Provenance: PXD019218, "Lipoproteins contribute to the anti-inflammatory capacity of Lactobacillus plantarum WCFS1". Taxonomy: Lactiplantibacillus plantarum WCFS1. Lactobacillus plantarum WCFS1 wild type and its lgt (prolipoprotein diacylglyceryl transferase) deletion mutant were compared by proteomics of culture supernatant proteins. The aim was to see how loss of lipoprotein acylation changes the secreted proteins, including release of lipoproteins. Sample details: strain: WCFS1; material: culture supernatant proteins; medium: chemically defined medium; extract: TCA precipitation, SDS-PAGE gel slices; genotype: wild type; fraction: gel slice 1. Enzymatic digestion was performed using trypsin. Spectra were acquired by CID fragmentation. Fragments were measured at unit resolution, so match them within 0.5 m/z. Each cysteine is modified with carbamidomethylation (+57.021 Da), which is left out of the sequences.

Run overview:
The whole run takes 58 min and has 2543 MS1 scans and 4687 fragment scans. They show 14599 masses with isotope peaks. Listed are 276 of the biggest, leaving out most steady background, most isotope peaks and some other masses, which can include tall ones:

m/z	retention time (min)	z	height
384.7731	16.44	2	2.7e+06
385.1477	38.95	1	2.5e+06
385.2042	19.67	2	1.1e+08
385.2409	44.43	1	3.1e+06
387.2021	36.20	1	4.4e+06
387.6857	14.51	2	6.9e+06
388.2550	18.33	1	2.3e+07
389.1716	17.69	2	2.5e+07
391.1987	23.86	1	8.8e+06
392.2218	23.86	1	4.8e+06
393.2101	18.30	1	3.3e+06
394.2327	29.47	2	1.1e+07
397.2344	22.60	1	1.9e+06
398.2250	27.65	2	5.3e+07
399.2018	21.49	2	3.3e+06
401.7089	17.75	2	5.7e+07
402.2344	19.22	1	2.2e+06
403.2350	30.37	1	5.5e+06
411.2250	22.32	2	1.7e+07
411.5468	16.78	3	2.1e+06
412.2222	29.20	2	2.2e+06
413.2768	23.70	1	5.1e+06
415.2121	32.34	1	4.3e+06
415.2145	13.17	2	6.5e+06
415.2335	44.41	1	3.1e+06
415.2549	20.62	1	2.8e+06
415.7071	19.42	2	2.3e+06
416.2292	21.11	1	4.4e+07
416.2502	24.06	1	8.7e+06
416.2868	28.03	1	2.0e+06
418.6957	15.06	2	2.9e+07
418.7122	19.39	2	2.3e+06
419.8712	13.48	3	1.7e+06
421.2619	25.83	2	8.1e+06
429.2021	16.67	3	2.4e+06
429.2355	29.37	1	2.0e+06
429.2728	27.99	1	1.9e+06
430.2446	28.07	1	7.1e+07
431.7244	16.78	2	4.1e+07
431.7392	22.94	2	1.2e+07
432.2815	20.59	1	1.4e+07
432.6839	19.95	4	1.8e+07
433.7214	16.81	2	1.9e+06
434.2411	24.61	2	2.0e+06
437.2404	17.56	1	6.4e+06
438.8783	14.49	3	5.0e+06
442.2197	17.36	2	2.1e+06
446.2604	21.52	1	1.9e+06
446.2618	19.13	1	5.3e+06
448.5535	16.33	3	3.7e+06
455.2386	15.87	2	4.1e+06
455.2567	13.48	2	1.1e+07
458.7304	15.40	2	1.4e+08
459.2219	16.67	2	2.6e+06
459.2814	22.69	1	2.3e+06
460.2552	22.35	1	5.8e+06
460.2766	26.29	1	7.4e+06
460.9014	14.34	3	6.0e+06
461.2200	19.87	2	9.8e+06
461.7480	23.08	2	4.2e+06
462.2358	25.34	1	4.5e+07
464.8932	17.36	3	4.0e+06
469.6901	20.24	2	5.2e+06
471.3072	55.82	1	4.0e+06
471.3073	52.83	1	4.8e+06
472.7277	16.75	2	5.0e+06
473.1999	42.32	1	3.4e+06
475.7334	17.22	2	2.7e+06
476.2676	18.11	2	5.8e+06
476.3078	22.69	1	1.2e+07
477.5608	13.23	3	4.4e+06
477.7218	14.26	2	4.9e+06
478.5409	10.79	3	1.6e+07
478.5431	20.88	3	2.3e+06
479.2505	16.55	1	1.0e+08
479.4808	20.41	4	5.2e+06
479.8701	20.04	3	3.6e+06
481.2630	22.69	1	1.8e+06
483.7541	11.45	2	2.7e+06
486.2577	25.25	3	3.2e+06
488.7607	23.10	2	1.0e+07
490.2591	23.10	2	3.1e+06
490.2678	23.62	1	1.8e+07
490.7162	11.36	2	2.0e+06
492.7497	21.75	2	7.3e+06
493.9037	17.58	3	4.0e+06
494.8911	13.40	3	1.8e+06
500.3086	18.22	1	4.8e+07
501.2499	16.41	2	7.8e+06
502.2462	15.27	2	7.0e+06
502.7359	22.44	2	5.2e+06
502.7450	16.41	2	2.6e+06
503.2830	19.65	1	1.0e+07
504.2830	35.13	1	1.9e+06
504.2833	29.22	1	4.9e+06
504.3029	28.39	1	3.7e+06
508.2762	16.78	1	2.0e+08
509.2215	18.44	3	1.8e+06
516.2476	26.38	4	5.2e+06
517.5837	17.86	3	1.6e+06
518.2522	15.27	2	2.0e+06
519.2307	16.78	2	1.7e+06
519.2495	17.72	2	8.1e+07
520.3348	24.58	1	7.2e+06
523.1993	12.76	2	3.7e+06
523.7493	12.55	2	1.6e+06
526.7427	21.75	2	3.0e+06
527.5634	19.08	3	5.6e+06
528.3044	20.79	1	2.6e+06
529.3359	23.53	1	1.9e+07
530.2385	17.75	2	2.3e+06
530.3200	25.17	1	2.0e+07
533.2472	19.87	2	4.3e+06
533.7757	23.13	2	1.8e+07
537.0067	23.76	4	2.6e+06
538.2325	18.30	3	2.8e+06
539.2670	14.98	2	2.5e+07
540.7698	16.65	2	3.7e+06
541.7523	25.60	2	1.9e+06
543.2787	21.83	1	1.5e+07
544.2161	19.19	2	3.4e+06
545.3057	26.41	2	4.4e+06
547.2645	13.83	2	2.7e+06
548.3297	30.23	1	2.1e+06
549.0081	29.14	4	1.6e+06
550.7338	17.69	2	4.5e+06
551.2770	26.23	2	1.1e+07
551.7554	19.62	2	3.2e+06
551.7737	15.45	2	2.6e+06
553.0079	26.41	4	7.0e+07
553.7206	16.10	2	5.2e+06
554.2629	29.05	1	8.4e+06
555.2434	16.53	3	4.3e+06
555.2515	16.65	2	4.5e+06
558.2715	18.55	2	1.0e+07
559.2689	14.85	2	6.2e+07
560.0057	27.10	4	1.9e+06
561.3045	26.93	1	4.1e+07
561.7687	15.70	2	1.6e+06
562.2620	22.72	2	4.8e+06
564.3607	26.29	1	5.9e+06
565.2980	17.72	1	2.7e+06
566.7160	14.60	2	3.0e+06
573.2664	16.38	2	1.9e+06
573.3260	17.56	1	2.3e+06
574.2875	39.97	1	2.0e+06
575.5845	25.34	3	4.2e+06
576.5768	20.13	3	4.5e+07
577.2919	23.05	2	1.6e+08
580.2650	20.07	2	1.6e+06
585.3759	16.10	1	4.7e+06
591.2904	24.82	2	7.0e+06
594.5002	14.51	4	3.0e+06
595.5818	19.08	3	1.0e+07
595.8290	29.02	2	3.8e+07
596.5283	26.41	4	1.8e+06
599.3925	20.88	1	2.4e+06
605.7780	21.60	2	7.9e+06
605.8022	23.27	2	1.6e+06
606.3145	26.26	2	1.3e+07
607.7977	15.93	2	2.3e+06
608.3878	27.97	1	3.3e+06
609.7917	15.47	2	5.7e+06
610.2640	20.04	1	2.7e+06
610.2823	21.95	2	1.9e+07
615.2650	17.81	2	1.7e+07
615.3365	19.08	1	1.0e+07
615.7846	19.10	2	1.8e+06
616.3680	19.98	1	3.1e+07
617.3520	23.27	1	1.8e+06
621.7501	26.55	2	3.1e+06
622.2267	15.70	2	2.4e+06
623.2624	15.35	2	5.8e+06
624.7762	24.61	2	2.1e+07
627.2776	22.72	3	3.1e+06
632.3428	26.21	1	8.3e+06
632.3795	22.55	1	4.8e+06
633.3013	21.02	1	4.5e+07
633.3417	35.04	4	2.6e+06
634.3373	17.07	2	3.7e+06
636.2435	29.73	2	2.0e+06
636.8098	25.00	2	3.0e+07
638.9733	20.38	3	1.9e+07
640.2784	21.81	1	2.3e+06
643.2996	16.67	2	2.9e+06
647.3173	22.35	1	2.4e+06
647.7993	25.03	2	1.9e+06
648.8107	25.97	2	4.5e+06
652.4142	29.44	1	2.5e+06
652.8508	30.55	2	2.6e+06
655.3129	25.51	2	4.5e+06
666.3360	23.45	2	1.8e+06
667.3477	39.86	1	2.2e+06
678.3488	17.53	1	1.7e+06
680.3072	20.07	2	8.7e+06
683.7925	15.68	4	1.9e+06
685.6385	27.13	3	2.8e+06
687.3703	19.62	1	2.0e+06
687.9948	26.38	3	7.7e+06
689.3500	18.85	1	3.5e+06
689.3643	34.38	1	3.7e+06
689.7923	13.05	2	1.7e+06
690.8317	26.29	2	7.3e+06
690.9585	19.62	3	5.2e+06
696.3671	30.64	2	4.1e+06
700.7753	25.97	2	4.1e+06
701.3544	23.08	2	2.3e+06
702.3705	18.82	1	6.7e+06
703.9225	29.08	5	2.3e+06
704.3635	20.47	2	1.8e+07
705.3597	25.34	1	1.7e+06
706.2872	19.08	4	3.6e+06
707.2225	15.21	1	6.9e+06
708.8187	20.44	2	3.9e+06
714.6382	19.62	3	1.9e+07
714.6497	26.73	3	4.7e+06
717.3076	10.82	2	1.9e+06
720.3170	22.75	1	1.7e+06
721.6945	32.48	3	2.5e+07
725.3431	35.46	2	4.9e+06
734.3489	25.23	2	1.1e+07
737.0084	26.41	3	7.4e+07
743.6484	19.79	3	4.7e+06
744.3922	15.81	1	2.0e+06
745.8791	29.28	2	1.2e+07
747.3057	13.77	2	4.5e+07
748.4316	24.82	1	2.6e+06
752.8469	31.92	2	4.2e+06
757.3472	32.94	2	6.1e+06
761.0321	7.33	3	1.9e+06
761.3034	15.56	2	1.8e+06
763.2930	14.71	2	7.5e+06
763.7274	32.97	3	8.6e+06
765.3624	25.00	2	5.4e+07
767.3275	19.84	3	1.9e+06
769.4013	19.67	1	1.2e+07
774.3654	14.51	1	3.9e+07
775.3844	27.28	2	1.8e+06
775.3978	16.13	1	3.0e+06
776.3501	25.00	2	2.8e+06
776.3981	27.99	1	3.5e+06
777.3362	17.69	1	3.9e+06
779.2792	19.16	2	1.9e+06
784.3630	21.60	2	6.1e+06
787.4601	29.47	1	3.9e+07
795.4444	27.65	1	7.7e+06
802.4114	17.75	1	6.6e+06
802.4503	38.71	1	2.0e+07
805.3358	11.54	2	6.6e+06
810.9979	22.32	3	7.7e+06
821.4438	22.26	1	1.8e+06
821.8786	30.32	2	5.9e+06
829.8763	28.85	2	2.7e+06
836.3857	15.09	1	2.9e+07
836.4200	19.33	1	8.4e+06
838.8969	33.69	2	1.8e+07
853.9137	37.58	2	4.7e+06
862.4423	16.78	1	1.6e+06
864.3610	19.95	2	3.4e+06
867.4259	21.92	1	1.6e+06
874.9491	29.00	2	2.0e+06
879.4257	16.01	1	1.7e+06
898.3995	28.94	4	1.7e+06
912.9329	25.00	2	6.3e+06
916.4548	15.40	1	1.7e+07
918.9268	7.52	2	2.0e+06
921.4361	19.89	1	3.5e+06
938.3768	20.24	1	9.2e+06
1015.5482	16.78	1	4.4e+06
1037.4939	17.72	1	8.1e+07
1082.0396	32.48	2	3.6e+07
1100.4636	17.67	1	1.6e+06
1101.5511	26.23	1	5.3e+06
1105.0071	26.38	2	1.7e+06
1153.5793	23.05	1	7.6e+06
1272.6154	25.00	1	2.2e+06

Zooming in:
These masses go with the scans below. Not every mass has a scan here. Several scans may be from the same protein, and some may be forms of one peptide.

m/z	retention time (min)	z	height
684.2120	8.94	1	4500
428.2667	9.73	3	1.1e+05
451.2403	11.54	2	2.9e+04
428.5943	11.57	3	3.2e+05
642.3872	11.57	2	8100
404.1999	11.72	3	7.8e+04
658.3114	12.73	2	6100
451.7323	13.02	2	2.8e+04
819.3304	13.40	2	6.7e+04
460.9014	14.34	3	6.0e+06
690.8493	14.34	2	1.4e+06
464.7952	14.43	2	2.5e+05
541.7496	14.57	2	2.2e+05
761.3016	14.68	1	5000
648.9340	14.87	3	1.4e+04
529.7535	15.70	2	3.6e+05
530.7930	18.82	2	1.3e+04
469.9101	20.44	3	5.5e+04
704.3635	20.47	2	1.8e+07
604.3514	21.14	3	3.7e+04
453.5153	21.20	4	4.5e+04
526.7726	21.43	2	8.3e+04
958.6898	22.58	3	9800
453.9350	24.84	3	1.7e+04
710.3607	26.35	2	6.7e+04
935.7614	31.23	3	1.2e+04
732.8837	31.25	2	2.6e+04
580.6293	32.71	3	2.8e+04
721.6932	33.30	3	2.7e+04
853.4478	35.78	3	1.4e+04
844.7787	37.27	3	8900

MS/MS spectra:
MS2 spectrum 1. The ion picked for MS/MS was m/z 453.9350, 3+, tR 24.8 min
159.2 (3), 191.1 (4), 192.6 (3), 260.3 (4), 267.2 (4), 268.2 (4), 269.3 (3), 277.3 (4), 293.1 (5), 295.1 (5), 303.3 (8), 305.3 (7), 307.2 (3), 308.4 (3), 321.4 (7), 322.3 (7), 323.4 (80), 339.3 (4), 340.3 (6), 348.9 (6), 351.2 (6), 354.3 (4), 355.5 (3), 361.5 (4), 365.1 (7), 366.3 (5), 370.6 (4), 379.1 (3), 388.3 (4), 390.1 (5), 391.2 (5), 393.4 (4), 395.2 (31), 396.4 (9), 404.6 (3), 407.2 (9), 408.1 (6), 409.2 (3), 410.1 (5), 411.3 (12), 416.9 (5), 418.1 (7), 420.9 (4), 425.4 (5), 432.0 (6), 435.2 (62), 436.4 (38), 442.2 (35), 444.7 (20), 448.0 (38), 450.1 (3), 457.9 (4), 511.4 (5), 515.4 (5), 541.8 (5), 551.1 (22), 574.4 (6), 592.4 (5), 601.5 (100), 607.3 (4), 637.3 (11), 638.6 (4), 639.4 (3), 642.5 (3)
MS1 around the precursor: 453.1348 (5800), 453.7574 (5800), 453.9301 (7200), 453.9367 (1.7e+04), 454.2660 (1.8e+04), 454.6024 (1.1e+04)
Interpretation: SATADKVLDALKK, probability 98%
Fragment matches:
m/z 159.2: b2
m/z 388.3: y3
m/z 442.2: b9-H2O^2 or y4-NH3
m/z 448.0: prec-H2O^3
m/z 551.1: y10^2
m/z 601.5: y11^2
m/z 637.3: y12^2

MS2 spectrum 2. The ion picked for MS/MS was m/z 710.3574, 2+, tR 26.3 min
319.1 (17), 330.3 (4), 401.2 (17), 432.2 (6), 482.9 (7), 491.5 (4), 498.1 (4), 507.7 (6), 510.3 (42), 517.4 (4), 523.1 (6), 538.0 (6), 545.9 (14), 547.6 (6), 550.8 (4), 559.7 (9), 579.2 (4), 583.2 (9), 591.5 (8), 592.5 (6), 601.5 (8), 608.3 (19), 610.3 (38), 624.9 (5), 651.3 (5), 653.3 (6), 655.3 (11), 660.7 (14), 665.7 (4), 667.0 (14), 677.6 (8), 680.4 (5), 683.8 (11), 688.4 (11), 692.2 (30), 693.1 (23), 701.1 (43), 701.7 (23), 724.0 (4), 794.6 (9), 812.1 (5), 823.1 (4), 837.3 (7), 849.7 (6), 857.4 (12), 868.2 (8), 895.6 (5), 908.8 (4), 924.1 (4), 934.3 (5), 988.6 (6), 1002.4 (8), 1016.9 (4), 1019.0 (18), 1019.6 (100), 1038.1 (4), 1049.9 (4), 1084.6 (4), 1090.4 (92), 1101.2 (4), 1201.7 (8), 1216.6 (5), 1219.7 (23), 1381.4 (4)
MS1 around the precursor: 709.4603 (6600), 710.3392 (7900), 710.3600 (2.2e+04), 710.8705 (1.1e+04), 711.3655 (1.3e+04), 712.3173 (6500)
Interpretation: SIEAPQNTFIDGK, probability 99%
Fragment matches:
m/z 319.1: y3
m/z 330.3: b3
m/z 401.2: b4
m/z 432.2: y4
m/z 498.1: b5
m/z 510.3: y9^2
m/z 545.9: y10^2
m/z 579.2: y5
m/z 608.3: b6-H2O
m/z 610.3: y11^2
m/z 667.0: y12^2
m/z 680.4: y6
m/z 701.1: prec-H2O^2
m/z 794.6: y7
m/z 988.6: b9
m/z 1019.6: y9
m/z 1084.6: b10-NH3
m/z 1090.4: y10
m/z 1201.7: y11-H2O
m/z 1216.6: b11
m/z 1219.7: y11

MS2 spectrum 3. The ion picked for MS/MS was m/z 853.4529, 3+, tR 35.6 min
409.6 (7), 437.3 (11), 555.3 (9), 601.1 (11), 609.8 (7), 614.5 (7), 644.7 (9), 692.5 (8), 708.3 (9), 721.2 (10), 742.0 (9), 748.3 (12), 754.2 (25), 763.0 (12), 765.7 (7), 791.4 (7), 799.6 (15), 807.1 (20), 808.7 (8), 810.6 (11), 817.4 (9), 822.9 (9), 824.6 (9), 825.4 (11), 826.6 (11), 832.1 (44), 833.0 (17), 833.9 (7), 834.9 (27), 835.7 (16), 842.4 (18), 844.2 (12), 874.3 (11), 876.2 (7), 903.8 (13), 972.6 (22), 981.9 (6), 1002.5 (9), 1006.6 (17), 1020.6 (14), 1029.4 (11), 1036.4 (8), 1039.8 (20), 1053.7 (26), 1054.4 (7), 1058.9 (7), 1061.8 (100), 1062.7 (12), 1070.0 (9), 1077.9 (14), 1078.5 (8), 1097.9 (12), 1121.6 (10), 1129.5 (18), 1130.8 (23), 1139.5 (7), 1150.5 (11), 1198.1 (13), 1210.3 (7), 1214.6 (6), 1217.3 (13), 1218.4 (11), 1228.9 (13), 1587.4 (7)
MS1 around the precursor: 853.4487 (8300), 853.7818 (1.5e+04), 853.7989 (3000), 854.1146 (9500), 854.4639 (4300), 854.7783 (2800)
Interpretation: SIVHPS(+27.99)YNSNTLNNDIM(+15.99)LIKLK, probability 20%; alternatively SIVHPSYNS(+27.99)NTLNNDIM(+15.99)LIKLK, probability 10%; alternatively anything else, probability 70%
Same sequence; the site is what is uncertain.
Fragment matches, assuming the first:
m/z 437.3: b4
m/z 614.5: y5
m/z 817.4: y14^2
m/z 824.6: y21^3
m/z 874.3: y15^2 or y7
m/z 972.6: y8-NH3
m/z 1020.6: b18-H2O^2
m/z 1029.4: b18^2
m/z 1061.8: y18^2
m/z 1150.5: b20^2

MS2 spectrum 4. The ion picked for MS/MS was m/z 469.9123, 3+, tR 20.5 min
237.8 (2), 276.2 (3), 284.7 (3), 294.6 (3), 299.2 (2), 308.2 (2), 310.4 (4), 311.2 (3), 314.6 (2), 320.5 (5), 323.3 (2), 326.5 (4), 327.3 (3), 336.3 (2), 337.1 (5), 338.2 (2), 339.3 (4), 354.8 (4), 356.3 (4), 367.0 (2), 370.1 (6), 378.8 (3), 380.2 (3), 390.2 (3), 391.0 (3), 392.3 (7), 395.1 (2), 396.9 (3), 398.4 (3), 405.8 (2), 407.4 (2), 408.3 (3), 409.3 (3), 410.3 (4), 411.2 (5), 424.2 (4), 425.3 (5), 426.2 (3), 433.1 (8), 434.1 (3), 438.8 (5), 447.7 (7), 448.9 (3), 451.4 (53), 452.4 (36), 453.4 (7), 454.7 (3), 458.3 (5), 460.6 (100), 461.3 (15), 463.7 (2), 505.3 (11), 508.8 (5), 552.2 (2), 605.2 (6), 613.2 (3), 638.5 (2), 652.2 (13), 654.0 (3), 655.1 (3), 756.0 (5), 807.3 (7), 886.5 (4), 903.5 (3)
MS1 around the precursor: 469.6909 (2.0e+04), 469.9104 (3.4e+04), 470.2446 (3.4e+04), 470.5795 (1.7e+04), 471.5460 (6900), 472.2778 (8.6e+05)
Interpretation: VVEGNEQFISASK, probability 90%
Fragment matches:
m/z 392.3: y4
m/z 505.3: y5
m/z 652.2: y6
m/z 903.5: b8

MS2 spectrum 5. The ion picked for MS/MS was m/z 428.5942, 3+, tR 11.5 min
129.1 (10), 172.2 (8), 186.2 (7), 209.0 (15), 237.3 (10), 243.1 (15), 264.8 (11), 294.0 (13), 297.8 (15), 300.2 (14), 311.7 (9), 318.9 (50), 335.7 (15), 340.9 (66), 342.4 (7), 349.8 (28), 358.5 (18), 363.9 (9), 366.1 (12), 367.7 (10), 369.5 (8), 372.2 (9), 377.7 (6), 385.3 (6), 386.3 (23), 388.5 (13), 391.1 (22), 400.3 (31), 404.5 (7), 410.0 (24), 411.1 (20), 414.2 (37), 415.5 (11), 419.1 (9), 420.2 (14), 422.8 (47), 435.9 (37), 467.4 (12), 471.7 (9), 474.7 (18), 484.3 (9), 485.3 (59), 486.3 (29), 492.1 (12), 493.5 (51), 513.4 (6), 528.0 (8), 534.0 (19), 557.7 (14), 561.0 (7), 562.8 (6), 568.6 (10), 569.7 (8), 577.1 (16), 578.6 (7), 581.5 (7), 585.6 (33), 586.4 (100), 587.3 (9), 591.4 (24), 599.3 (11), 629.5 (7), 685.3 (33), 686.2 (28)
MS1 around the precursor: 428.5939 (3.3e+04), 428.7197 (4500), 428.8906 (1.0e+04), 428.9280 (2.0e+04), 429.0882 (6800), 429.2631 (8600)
Interpretation: LGKN(+0.98)GKVTPGIAK, probability 98%
Fragment matches:
m/z 129.1: y1-H2O
m/z 300.2: b6^2
m/z 318.9: b10^3
m/z 349.8: b7^2
m/z 400.3: b8^2
m/z 414.2: b4
m/z 422.8: prec-H2O^3
m/z 435.9: y9^2
m/z 485.3: y5
m/z 493.5: y10^2
m/z 534.0: b11^2
m/z 557.7: y11^2
m/z 585.6: y12^2
m/z 586.4: y6
m/z 587.3: y6 iso1
m/z 599.3: b6
m/z 685.3: y7

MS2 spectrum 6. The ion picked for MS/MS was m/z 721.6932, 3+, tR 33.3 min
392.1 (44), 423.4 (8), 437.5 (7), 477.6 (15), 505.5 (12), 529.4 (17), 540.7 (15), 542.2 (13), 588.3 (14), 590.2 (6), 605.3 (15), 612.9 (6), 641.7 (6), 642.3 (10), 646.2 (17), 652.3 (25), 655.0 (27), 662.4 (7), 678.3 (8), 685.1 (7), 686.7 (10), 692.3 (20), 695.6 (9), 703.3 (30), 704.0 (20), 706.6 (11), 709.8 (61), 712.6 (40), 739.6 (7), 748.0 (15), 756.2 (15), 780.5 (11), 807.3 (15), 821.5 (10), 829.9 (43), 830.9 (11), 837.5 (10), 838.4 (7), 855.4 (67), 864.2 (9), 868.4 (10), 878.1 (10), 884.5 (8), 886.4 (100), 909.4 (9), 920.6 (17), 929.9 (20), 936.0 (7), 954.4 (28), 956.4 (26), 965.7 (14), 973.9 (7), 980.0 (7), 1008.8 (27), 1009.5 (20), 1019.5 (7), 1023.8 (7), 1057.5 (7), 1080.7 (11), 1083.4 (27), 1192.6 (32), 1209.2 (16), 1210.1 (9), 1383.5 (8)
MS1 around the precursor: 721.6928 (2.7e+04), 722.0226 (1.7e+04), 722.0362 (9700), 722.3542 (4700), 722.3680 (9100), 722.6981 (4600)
Interpretation: LGEDNINVVEGNEQFISASK, probability 99%
Fragment matches:
m/z 392.1: y4
m/z 540.7: y10^2
m/z 542.2: b10^2
m/z 605.3: y11^2
m/z 642.3: b6
m/z 652.3: y6
m/z 655.0: y12^2
m/z 692.3: b13^2
m/z 756.2: b7 or b14^2
m/z 780.5: y7
m/z 829.9: b15^2
m/z 855.4: b8
m/z 886.4: b16^2
m/z 909.4: y8
m/z 929.9: b17^2
m/z 954.4: b9
m/z 956.4: b18-H2O^2
m/z 965.7: b18^2
m/z 1008.8: b19^2
m/z 1083.4: b10
m/z 1383.5: b13

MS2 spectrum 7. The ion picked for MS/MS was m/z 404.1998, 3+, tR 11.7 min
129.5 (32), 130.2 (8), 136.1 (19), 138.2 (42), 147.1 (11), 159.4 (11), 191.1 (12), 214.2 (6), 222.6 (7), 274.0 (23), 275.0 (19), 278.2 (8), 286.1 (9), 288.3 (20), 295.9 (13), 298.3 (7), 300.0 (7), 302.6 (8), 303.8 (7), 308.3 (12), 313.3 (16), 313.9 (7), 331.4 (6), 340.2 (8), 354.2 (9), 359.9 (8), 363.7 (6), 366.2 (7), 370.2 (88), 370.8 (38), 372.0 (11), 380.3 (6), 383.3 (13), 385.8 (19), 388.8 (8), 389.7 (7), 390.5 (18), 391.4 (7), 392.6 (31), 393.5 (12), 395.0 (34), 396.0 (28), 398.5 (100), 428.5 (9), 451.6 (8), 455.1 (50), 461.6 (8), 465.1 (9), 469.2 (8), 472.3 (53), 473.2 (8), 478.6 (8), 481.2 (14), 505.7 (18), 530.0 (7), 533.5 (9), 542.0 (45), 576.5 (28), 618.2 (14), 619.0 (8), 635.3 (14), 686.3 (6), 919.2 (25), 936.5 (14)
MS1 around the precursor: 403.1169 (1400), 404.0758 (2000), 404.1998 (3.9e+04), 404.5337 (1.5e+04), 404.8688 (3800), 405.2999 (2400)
Interpretation: KNNDYWDKK, probability 98%
Fragment matches:
m/z 130.2: y1-NH3
m/z 136.1: imm(Y)
m/z 138.2: y2^2
m/z 147.1: y1
m/z 159.4: imm(W)
m/z 340.2: b3-NH3
m/z 370.2: y5^2
m/z 390.5: y3
m/z 398.5: prec-H2O^3
m/z 472.3: b4
m/z 473.2: b4 iso1
m/z 542.0: y8^2
m/z 576.5: y4
m/z 635.3: b5
m/z 936.5: b7

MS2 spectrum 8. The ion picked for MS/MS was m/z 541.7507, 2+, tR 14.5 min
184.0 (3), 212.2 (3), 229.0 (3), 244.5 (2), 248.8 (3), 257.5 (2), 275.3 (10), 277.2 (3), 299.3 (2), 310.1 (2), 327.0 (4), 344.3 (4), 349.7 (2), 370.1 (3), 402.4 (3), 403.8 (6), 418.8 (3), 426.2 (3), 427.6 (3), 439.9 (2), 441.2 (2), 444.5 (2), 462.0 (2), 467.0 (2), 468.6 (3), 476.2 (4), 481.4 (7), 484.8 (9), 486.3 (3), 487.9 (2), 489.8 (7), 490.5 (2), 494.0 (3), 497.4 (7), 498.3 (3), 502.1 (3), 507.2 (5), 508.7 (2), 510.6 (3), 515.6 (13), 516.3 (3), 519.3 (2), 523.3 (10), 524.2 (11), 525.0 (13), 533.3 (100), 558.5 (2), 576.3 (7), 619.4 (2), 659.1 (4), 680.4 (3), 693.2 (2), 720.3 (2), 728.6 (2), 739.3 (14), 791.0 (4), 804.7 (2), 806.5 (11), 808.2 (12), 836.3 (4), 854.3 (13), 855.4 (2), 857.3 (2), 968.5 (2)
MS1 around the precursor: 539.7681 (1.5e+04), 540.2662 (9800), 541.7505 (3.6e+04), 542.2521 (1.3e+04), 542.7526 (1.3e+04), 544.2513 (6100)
Against scan 7, the neutral mass is about 128.09 Da lighter. Recurring here: that scan's y4. Moved by the same mass: that scan's b4 to 344.3 (b3 here), b5 to 507.2 (b4 here), b7 to 808.2 (b6 here).
Interpretation: NNDYWDKK, probability 99%
Fragment matches:
m/z 212.2: b2-NH3
m/z 229.0: b2
m/z 275.3: y2
m/z 327.0: b3-NH3
m/z 344.3: b3
m/z 484.8: y7^2
m/z 507.2: b4
m/z 576.3: y4
m/z 693.2: b5
m/z 739.3: y5
m/z 808.2: b6
m/z 836.3: y6-H2O
m/z 854.3: y6
m/z 855.4: y6 iso1
m/z 968.5: y7

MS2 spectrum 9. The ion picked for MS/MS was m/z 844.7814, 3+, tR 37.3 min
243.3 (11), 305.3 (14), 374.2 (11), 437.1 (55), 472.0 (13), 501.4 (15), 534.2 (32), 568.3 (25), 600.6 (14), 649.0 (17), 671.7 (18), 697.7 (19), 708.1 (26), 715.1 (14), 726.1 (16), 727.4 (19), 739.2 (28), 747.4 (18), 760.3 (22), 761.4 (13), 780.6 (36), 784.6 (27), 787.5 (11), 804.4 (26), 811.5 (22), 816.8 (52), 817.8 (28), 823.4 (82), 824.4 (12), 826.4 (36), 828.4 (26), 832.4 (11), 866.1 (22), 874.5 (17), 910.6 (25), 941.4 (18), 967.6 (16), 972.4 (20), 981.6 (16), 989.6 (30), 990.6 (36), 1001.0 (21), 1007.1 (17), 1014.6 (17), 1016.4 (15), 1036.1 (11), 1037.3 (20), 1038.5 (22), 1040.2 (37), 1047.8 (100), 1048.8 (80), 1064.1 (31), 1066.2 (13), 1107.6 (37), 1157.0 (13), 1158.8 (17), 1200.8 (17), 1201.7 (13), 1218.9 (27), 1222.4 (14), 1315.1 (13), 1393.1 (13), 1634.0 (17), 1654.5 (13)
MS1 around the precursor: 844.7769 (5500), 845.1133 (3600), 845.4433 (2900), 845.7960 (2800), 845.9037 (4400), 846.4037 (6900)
Interpretation: SIVHPSYNSNTLN(+0.98)NDIM(+15.99)LIKLK as its M+1 isotope, probability 50%; alternatively SIVHPSYN(+0.98)SNTLNNDIM(+15.99)LIKLK as its M+1 isotope, probability 25%; alternatively SIVHPSYNSN(+0.98)TLNN(+0.98)DIM(+15.99)LIKLK, probability 5%; alternatively anything else, probability 20%
Fragment matches, assuming the first:
m/z 437.1: b4
m/z 501.4: y4
m/z 534.2: b5
m/z 715.1: b13^2
m/z 784.6: b7
m/z 874.5: y7 or y15^2
m/z 989.6: y8
m/z 990.6: y17-H2O^2
m/z 1007.1: b18-H2O^2
m/z 1016.4: b18^2
m/z 1047.8: y18^2
m/z 1107.6: y19-H2O^2
m/z 1200.8: y10-H2O or b11
m/z 1218.9: y10
m/z 1634.0: y14

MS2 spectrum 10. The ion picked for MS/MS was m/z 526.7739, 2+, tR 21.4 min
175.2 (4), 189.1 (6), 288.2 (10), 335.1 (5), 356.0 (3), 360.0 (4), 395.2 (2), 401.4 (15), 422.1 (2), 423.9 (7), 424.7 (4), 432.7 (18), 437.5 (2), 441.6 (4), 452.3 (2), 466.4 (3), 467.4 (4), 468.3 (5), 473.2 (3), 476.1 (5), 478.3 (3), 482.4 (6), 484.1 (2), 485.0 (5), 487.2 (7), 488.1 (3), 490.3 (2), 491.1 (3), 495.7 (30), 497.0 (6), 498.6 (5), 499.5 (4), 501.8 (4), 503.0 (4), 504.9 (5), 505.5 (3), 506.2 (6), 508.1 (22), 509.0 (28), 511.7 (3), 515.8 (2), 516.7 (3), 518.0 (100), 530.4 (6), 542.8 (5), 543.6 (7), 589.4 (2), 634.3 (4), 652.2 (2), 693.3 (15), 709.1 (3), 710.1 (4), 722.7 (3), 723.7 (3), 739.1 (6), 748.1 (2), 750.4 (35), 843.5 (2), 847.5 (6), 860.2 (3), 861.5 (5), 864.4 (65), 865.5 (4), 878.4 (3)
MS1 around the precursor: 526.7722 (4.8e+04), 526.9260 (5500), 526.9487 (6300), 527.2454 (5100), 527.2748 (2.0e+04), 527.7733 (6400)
Interpretation: TSNGYEIIR, probability 99%
Fragment matches:
m/z 175.2: y1
m/z 189.1: b2
m/z 288.2: y2
m/z 360.0: b4
m/z 401.4: y3
m/z 432.7: y7^2
m/z 506.2: b5-NH3
m/z 518.0: prec-H2O^2
m/z 530.4: y4
m/z 634.3: b6-H2O
m/z 652.2: b6
m/z 693.3: y5
m/z 750.4: y6
m/z 847.5: y7-NH3
m/z 861.5: b8-NH3
m/z 864.4: y7
m/z 865.5: y7 iso1
m/z 878.4: b8

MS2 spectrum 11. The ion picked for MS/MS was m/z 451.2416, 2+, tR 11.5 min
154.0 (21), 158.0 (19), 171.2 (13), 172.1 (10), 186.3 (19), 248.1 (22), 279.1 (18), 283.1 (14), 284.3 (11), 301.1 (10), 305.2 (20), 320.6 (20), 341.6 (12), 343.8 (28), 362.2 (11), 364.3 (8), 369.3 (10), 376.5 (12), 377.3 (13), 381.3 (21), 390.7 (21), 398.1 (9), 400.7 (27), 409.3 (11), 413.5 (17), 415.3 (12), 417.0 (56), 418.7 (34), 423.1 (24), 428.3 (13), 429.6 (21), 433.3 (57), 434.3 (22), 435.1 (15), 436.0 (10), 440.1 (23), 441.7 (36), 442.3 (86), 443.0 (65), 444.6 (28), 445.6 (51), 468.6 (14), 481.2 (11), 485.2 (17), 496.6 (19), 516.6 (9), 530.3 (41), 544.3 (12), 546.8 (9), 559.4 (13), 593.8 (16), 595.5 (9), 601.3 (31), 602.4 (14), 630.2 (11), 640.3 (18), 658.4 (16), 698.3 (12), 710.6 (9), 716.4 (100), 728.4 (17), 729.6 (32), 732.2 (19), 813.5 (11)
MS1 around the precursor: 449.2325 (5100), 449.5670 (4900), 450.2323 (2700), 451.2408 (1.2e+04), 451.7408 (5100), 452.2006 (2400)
Interpretation: NADAIVNGK, probability 70%; alternatively anything else, probability 30%
Fragment matches:
m/z 158.0: a2
m/z 283.1: b3-H2O
m/z 417.0: y4
m/z 442.3: prec-H2O^2
m/z 485.2: b5
m/z 530.3: y5
m/z 601.3: y6
m/z 602.4: y6 iso1
m/z 698.3: b7
m/z 716.4: y7

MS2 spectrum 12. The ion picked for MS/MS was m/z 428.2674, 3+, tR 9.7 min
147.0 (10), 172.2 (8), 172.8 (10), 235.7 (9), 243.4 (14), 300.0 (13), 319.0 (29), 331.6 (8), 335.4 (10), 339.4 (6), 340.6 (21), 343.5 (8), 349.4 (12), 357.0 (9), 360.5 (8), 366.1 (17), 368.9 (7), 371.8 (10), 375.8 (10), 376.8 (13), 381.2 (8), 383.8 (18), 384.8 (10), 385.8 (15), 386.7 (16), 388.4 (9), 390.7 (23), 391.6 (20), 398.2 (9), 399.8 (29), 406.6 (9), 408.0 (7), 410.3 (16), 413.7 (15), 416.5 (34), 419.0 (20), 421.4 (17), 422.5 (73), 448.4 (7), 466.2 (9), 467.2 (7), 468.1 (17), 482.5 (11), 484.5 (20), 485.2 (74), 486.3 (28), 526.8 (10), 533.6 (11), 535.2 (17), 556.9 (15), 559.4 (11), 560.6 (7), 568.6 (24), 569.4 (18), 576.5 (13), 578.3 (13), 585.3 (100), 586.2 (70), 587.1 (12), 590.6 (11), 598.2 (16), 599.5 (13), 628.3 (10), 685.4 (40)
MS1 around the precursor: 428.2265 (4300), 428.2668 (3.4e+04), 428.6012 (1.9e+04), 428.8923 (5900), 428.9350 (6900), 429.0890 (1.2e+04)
Relative to scan 5, this peptide measures about 0.98 Da lighter. Shared peaks include that scan's b7^2, b8^2, y5, y7 and y12^2.
Interpretation: LGKNGKVTPGIAK, probability 99%
Fragment matches:
m/z 147.0: y1
m/z 235.7: b5^2
m/z 343.5: y7^2
m/z 349.4: b7^2
m/z 399.8: b8^2
m/z 422.5: prec-H2O^3
m/z 448.4: b9^2
m/z 485.2: y5
m/z 486.3: y5 iso1
m/z 556.9: y11^2
m/z 585.3: y12^2
m/z 598.2: b6
m/z 685.4: y7

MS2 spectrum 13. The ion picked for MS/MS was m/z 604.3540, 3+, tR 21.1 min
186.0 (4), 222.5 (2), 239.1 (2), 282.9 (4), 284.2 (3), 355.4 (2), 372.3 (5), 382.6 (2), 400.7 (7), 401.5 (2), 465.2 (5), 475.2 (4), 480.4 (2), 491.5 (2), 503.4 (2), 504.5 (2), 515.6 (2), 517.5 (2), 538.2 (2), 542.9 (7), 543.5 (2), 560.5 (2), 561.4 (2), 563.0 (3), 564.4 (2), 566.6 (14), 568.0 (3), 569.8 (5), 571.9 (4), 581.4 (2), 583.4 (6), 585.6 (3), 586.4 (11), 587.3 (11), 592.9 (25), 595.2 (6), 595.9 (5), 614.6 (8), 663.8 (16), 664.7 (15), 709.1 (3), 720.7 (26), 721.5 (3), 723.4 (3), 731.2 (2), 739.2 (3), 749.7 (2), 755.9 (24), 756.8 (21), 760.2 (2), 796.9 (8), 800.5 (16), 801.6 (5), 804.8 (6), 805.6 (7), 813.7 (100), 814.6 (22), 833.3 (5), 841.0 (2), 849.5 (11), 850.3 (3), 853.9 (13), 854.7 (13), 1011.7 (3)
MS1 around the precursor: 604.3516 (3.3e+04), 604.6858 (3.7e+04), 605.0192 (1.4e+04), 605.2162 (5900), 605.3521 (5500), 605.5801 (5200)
Interpretation: NADAIVNGKKPVSSLGIK, probability 99%
Fragment matches:
m/z 186.0: b2
m/z 517.5: y5
m/z 566.6: y17^3
m/z 586.4: y6-H2O
m/z 614.6: y12^2
m/z 663.8: y13^2
m/z 720.7: y14^2
m/z 755.9: y15^2
m/z 800.5: y8
m/z 801.6: y8 iso1
m/z 813.7: y16^2
m/z 849.5: y17^2
m/z 1011.7: b10

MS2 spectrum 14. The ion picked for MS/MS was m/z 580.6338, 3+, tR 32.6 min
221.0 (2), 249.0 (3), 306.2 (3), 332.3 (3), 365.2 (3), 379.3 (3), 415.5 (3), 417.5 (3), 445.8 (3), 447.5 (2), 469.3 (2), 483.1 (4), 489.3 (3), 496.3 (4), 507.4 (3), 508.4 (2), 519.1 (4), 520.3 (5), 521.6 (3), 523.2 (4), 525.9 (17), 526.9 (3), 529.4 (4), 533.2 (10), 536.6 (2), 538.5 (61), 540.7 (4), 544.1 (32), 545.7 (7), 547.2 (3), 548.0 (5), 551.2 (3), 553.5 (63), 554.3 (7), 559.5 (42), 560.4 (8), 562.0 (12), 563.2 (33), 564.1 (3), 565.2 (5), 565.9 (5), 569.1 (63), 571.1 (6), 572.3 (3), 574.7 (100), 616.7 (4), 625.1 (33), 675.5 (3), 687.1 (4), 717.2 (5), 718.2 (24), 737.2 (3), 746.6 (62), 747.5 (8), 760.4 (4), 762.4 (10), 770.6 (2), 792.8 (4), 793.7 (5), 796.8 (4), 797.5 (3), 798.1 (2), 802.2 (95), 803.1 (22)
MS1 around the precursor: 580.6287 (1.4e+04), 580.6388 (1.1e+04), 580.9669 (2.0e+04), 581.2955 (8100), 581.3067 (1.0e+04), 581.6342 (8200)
Interpretation: M(+15.99)TGWTGTNLSWTLKK, probability 99%
Fragment matches:
m/z 249.0: b2
m/z 306.2: b3
m/z 489.3: y4
m/z 533.2: b10^2
m/z 625.1: y11^2
m/z 675.5: y5
m/z 718.2: y12^2
m/z 746.6: y13^2
m/z 762.4: y6

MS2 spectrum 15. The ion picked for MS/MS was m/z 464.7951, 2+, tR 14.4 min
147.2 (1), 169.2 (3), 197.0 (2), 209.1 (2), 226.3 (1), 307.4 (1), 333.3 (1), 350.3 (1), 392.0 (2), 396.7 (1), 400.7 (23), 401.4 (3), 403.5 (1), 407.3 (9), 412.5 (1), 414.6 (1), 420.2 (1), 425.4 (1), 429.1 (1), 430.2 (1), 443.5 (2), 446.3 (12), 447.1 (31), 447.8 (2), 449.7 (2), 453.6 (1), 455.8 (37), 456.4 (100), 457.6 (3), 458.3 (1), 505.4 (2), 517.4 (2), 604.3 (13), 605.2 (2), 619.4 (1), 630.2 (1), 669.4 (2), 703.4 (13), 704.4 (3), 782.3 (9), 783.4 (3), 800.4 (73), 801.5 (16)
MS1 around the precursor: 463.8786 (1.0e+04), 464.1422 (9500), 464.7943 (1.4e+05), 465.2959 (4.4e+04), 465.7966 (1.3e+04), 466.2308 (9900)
Interpretation: KPVSSLGIK, probability 99%
Fragment matches:
m/z 400.7: y8^2
m/z 455.8: prec-H2O^2
m/z 604.3: y6
m/z 605.2: y6 iso1
m/z 703.4: y7
m/z 704.4: y7 iso1
m/z 782.3: b8
m/z 800.4: y8
m/z 801.5: y8 iso1

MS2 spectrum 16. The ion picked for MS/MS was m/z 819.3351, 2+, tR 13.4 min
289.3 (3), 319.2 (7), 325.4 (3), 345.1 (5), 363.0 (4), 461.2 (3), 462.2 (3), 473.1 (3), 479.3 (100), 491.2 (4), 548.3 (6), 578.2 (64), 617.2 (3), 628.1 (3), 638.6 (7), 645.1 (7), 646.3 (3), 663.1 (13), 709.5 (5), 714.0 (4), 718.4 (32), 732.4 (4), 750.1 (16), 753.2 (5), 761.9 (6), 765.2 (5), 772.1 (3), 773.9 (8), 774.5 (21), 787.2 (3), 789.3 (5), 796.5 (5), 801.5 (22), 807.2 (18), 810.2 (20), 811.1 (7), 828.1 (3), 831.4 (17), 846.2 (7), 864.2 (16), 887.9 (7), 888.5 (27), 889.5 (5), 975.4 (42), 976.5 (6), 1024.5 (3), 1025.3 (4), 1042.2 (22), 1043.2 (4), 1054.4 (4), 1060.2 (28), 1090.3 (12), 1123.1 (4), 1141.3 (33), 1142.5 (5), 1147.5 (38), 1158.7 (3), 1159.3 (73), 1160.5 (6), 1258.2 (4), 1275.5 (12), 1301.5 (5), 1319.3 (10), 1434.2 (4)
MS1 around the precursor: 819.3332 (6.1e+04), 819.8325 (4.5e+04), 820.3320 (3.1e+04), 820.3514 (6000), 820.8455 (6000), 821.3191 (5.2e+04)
Interpretation: DSCQGDSGGPVVCS(+27.99)GK, probability 90%
Fragment matches:
m/z 319.2: y3
m/z 345.1: b3-H2O
m/z 363.0: b3
m/z 461.2: y4-H2O
m/z 462.2: y4-NH3
m/z 473.1: b4-H2O
m/z 479.3: y4
m/z 491.2: b4
m/z 578.2: y5
m/z 645.1: b6-H2O
m/z 663.1: b6
m/z 718.4: y14^2
m/z 732.4: b7-H2O
m/z 750.1: b7
m/z 761.9: y15^2
m/z 774.5: y7
m/z 789.3: b8-H2O
m/z 807.2: b8
m/z 810.2: prec-H2O^2
m/z 831.4: y8
m/z 846.2: b9-H2O
m/z 864.2: b9
m/z 888.5: y9
m/z 889.5: y9 iso1
m/z 975.4: y10
m/z 976.5: y10 iso1
m/z 1042.2: b11-H2O
m/z 1043.2: b11-H2O iso1
m/z 1060.2: b11
m/z 1090.3: y11
m/z 1141.3: b12-H2O
m/z 1147.5: y12
m/z 1159.3: b12
m/z 1160.5: b12 iso1
m/z 1275.5: y13
m/z 1301.5: b13-H2O
m/z 1319.3: b13

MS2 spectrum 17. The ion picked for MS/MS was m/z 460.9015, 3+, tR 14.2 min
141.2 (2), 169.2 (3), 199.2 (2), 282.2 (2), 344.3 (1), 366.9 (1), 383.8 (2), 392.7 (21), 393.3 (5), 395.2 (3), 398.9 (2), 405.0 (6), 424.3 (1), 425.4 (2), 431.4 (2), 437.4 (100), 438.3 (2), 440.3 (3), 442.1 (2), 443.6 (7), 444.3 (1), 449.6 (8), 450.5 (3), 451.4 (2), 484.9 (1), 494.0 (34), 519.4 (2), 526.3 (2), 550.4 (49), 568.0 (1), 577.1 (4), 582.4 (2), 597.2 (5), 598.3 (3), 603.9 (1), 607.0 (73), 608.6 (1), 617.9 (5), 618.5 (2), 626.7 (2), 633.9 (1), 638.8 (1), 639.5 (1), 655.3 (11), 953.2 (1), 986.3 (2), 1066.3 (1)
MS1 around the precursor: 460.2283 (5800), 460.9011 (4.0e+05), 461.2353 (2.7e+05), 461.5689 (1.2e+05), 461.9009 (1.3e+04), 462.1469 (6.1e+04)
Interpretation: NNDYWDKKAVK, probability 95%
Fragment matches:
m/z 437.4: y7^2
m/z 577.1: y9^2
m/z 617.9: b10^2

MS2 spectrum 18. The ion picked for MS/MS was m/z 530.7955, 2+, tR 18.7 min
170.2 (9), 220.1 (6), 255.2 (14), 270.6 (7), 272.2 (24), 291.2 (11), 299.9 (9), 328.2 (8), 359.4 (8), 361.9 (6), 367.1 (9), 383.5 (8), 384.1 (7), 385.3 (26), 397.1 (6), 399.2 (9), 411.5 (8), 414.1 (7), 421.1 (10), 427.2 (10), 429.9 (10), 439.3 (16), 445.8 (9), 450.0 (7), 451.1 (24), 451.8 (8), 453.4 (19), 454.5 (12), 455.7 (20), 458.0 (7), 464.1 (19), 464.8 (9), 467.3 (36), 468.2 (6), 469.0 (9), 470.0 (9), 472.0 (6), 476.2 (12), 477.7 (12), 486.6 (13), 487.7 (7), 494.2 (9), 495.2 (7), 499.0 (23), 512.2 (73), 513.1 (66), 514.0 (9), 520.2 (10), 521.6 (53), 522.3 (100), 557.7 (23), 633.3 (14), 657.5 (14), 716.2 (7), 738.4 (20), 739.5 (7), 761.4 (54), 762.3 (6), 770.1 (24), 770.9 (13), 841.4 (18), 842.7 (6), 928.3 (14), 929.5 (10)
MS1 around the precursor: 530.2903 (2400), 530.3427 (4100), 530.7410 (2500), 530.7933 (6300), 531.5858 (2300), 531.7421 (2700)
Interpretation: WIKQTIASN, probability 95%
Fragment matches:
m/z 220.1: y2
m/z 272.2: a2
m/z 291.2: y3
m/z 299.9: b2
m/z 521.6: prec-H2O^2
m/z 633.3: y6
m/z 657.5: b5
m/z 761.4: y7
m/z 762.3: y7 iso1
m/z 841.4: b7

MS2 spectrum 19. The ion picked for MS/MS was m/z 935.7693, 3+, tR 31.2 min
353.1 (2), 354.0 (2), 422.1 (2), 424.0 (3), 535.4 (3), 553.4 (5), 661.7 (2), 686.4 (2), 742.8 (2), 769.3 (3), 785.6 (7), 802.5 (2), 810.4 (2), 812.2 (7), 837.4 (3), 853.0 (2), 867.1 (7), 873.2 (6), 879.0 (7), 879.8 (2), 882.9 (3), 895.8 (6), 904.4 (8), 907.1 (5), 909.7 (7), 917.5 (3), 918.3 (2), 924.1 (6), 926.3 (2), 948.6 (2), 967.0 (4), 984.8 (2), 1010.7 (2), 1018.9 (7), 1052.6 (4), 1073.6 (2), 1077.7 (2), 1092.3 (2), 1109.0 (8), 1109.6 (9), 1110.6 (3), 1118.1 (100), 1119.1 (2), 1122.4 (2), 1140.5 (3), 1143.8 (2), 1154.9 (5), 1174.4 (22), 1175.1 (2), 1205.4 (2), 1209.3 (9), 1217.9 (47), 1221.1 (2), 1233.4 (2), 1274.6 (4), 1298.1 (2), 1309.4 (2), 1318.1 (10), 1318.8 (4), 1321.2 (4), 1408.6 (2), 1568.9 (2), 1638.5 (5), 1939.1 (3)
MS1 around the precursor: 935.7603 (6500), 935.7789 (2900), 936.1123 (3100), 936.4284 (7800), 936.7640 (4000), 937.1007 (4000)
Interpretation: no confident match

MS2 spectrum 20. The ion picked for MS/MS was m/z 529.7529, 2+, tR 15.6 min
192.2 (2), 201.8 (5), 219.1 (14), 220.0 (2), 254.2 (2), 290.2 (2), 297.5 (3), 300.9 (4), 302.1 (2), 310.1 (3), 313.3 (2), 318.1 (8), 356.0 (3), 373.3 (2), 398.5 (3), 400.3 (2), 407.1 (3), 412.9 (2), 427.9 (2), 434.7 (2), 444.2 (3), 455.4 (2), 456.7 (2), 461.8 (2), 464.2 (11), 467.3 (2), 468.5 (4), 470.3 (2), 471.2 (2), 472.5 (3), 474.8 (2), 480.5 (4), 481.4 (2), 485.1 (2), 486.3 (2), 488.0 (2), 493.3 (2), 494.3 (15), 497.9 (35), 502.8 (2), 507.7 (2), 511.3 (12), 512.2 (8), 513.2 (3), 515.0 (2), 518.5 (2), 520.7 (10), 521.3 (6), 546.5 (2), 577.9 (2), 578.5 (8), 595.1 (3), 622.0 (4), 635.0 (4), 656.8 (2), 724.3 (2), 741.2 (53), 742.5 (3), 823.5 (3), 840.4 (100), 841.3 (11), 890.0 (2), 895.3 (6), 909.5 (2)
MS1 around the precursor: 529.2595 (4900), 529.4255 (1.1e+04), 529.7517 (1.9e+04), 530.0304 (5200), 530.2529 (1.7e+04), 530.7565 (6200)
Interpretation: AM(+15.99)VYNGPYK, probability 98%
Fragment matches:
m/z 219.1: b2
m/z 310.1: y2
m/z 318.1: b3
m/z 407.1: y3
m/z 464.2: y4
m/z 494.3: y8^2
m/z 520.7: prec-H2O^2
m/z 595.1: b5
m/z 741.2: y6
m/z 840.4: y7
m/z 841.3: y7 iso1
m/z 895.3: b8-NH3

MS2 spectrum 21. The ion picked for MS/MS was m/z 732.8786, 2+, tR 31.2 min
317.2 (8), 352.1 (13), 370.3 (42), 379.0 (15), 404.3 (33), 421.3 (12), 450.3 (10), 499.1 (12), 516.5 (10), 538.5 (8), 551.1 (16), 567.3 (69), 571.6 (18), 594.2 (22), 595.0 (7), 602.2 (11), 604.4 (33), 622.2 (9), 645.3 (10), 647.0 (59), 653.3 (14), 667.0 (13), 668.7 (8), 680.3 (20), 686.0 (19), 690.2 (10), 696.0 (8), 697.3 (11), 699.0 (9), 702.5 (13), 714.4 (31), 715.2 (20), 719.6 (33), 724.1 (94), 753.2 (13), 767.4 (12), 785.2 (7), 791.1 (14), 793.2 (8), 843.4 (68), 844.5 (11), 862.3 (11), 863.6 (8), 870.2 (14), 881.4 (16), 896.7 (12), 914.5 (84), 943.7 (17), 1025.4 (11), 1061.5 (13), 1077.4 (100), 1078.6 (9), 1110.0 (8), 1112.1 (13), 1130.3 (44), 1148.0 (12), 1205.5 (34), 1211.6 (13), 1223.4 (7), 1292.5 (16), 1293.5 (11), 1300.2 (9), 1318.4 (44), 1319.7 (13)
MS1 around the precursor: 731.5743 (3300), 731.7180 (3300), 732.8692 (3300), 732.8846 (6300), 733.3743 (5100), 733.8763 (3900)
Interpretation: TASQYAYLYSGIK, probability 99%
Fragment matches:
m/z 317.2: y3
m/z 404.3: y4
m/z 551.1: b5
m/z 567.3: y5
m/z 594.2: a6 or y10-H2O^2
m/z 622.2: b6
m/z 647.0: y11^2
m/z 680.3: y6
m/z 724.1: prec-H2O^2
m/z 785.2: b7
m/z 843.4: y7
m/z 844.5: y7 iso1
m/z 881.4: b8-NH3
m/z 914.5: y8
m/z 1061.5: b9
m/z 1077.4: y9
m/z 1078.6: y9 iso1
m/z 1205.5: y10 or b11
m/z 1292.5: y11
m/z 1293.5: y11 iso1
m/z 1318.4: b12

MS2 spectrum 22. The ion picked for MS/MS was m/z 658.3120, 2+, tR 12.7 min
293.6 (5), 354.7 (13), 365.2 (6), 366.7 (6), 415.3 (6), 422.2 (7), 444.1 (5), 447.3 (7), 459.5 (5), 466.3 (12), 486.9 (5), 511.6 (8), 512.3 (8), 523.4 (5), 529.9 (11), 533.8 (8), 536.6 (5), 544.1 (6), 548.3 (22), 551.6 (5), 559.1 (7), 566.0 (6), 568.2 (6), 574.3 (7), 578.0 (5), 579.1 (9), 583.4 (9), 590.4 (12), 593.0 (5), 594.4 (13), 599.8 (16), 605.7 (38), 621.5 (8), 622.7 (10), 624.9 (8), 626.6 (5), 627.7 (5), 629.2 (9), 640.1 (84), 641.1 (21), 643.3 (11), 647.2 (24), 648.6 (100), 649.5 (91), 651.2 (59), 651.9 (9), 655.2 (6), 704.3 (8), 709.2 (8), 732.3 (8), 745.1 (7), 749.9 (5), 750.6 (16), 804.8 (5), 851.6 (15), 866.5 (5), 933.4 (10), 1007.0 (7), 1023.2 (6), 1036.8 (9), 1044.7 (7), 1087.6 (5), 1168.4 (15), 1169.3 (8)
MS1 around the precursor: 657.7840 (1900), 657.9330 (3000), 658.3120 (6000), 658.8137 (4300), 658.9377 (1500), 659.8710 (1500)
Interpretation: EYTATVGQTM(+15.99)AK, probability 99%
Fragment matches:
m/z 365.2: y3
m/z 447.3: b4-H2O
m/z 466.3: y4
m/z 548.3: b5-H2O
m/z 594.4: y5
m/z 651.2: y6
m/z 750.6: y7
m/z 851.6: y8

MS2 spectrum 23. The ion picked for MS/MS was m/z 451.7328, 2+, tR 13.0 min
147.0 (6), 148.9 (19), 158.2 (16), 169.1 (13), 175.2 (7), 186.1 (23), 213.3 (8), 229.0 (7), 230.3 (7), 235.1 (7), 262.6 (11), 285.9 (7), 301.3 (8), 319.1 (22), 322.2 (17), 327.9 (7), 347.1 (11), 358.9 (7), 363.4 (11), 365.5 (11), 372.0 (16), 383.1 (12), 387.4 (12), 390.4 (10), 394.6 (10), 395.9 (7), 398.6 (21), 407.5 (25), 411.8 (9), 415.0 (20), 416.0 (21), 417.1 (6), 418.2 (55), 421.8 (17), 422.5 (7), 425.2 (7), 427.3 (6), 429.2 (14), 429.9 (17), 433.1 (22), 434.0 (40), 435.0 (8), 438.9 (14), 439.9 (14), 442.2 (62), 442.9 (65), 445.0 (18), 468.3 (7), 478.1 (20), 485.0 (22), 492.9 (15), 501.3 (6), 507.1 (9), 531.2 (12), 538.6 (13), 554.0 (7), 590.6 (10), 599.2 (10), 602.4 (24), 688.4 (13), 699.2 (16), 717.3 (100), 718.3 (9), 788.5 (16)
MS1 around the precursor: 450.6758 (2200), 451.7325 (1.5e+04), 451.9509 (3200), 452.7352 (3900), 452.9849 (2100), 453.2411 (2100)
Interpretation: NADAIVN(+0.98)GK, probability 98%
Fragment matches:
m/z 147.0: y1
m/z 158.2: a2
m/z 169.1: b2-NH3
m/z 186.1: b2 or y2-H2O
m/z 319.1: y3
m/z 372.0: b4
m/z 418.2: y4
m/z 442.9: prec-H2O^2
m/z 468.3: b5-NH3
m/z 531.2: y5
m/z 602.4: y6
m/z 699.2: b7
m/z 717.3: y7
m/z 718.3: y7 iso1
m/z 788.5: y8

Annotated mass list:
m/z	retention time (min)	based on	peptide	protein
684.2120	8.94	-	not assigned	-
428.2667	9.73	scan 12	LGKNGKVTPGIAK	oppA
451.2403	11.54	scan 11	NADAIVNGK (uncertain)	oppA, if the peptide is right
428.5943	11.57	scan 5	LGKN(+0.98)GKVTPGIAK	oppA
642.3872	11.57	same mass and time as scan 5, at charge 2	LGKN(+0.98)GKVTPGIAK	oppA
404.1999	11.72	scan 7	KNNDYWDKK	oppA
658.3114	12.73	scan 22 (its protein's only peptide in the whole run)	EYTATVGQTM(+15.99)AK	Lipase/esterase, subfamily of SGNH-hydrolases (F9US95) (rests on one peptide)
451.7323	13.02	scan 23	NADAIVN(+0.98)GK	oppA
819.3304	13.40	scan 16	DSCQGDSGGPVVCS(+27.99)GK	PRSS1 of Bos taurus, a contaminant
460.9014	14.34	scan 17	NNDYWDKKAVK	oppA
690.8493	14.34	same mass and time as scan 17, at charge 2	NNDYWDKKAVK	oppA
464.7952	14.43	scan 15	KPVSSLGIK	oppA
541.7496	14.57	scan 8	NNDYWDKK	oppA
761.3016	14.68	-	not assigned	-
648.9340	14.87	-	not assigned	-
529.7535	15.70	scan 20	AM(+15.99)VYNGPYK	oppA
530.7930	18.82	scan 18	WIKQTIASN	PRSS1 of Bos taurus, a contaminant
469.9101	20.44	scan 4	VVEGNEQFISASK	PRSS1 of Bos taurus, a contaminant
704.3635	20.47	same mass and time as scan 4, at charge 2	VVEGNEQFISASK	PRSS1 of Bos taurus, a contaminant
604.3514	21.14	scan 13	NADAIVNGKKPVSSLGIK	oppA
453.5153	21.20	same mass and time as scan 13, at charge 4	NADAIVNGKKPVSSLGIK	oppA
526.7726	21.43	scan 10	TSNGYEIIR	prsA1
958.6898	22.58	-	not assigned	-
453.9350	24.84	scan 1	SATADKVLDALKK	prsA1
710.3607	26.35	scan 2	SIEAPQNTFIDGK	Adherence protein, chitin-binding domain (F9UP60)
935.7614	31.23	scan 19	not assigned	-
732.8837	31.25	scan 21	TASQYAYLYSGIK	oppA
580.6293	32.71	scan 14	M(+15.99)TGWTGTNLSWTLKK	oppA
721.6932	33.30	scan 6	LGEDNINVVEGNEQFISASK	PRSS1 of Bos taurus, a contaminant
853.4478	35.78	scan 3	SIVHPS(+27.99)YNSNTLNNDIM(+15.99)LIKLK (only a guess)	PRSS1 of Bos taurus, a contaminant, if the peptide is right
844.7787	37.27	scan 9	SIVHPSYNSNTLN(+0.98)NDIM(+15.99)LIKLK as its M+1 isotope (only a guess)	PRSS1 of Bos taurus, a contaminant, if the peptide is right

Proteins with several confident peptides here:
- Scans 1 and 10: 2 peptides of Foldase protein PrsA 1 (prsA1, Q88X05). These scans cover residues 149-161 and 221-229 of its 298 residues.
- Scans 4, 6, 16 and 18: 4 peptides of Serine protease 1 (PRSS1, P00760, Bos taurus), a common contaminant. These scans cover residues 73-92, 194-209 and 238-246 of its 246 residues. Scans 3 and 9 may belong here too.
- Scans 5, 7, 8, 12, 13, 14, 15, 17, 20, 21 and 23: 10 peptides of Oligopeptide ABC transporter, substrate binding protein (oppA, F9UN51). These scans cover residues 71-83, 127-157 and 205-239 of its 547 residues. Scan 11 may belong here too.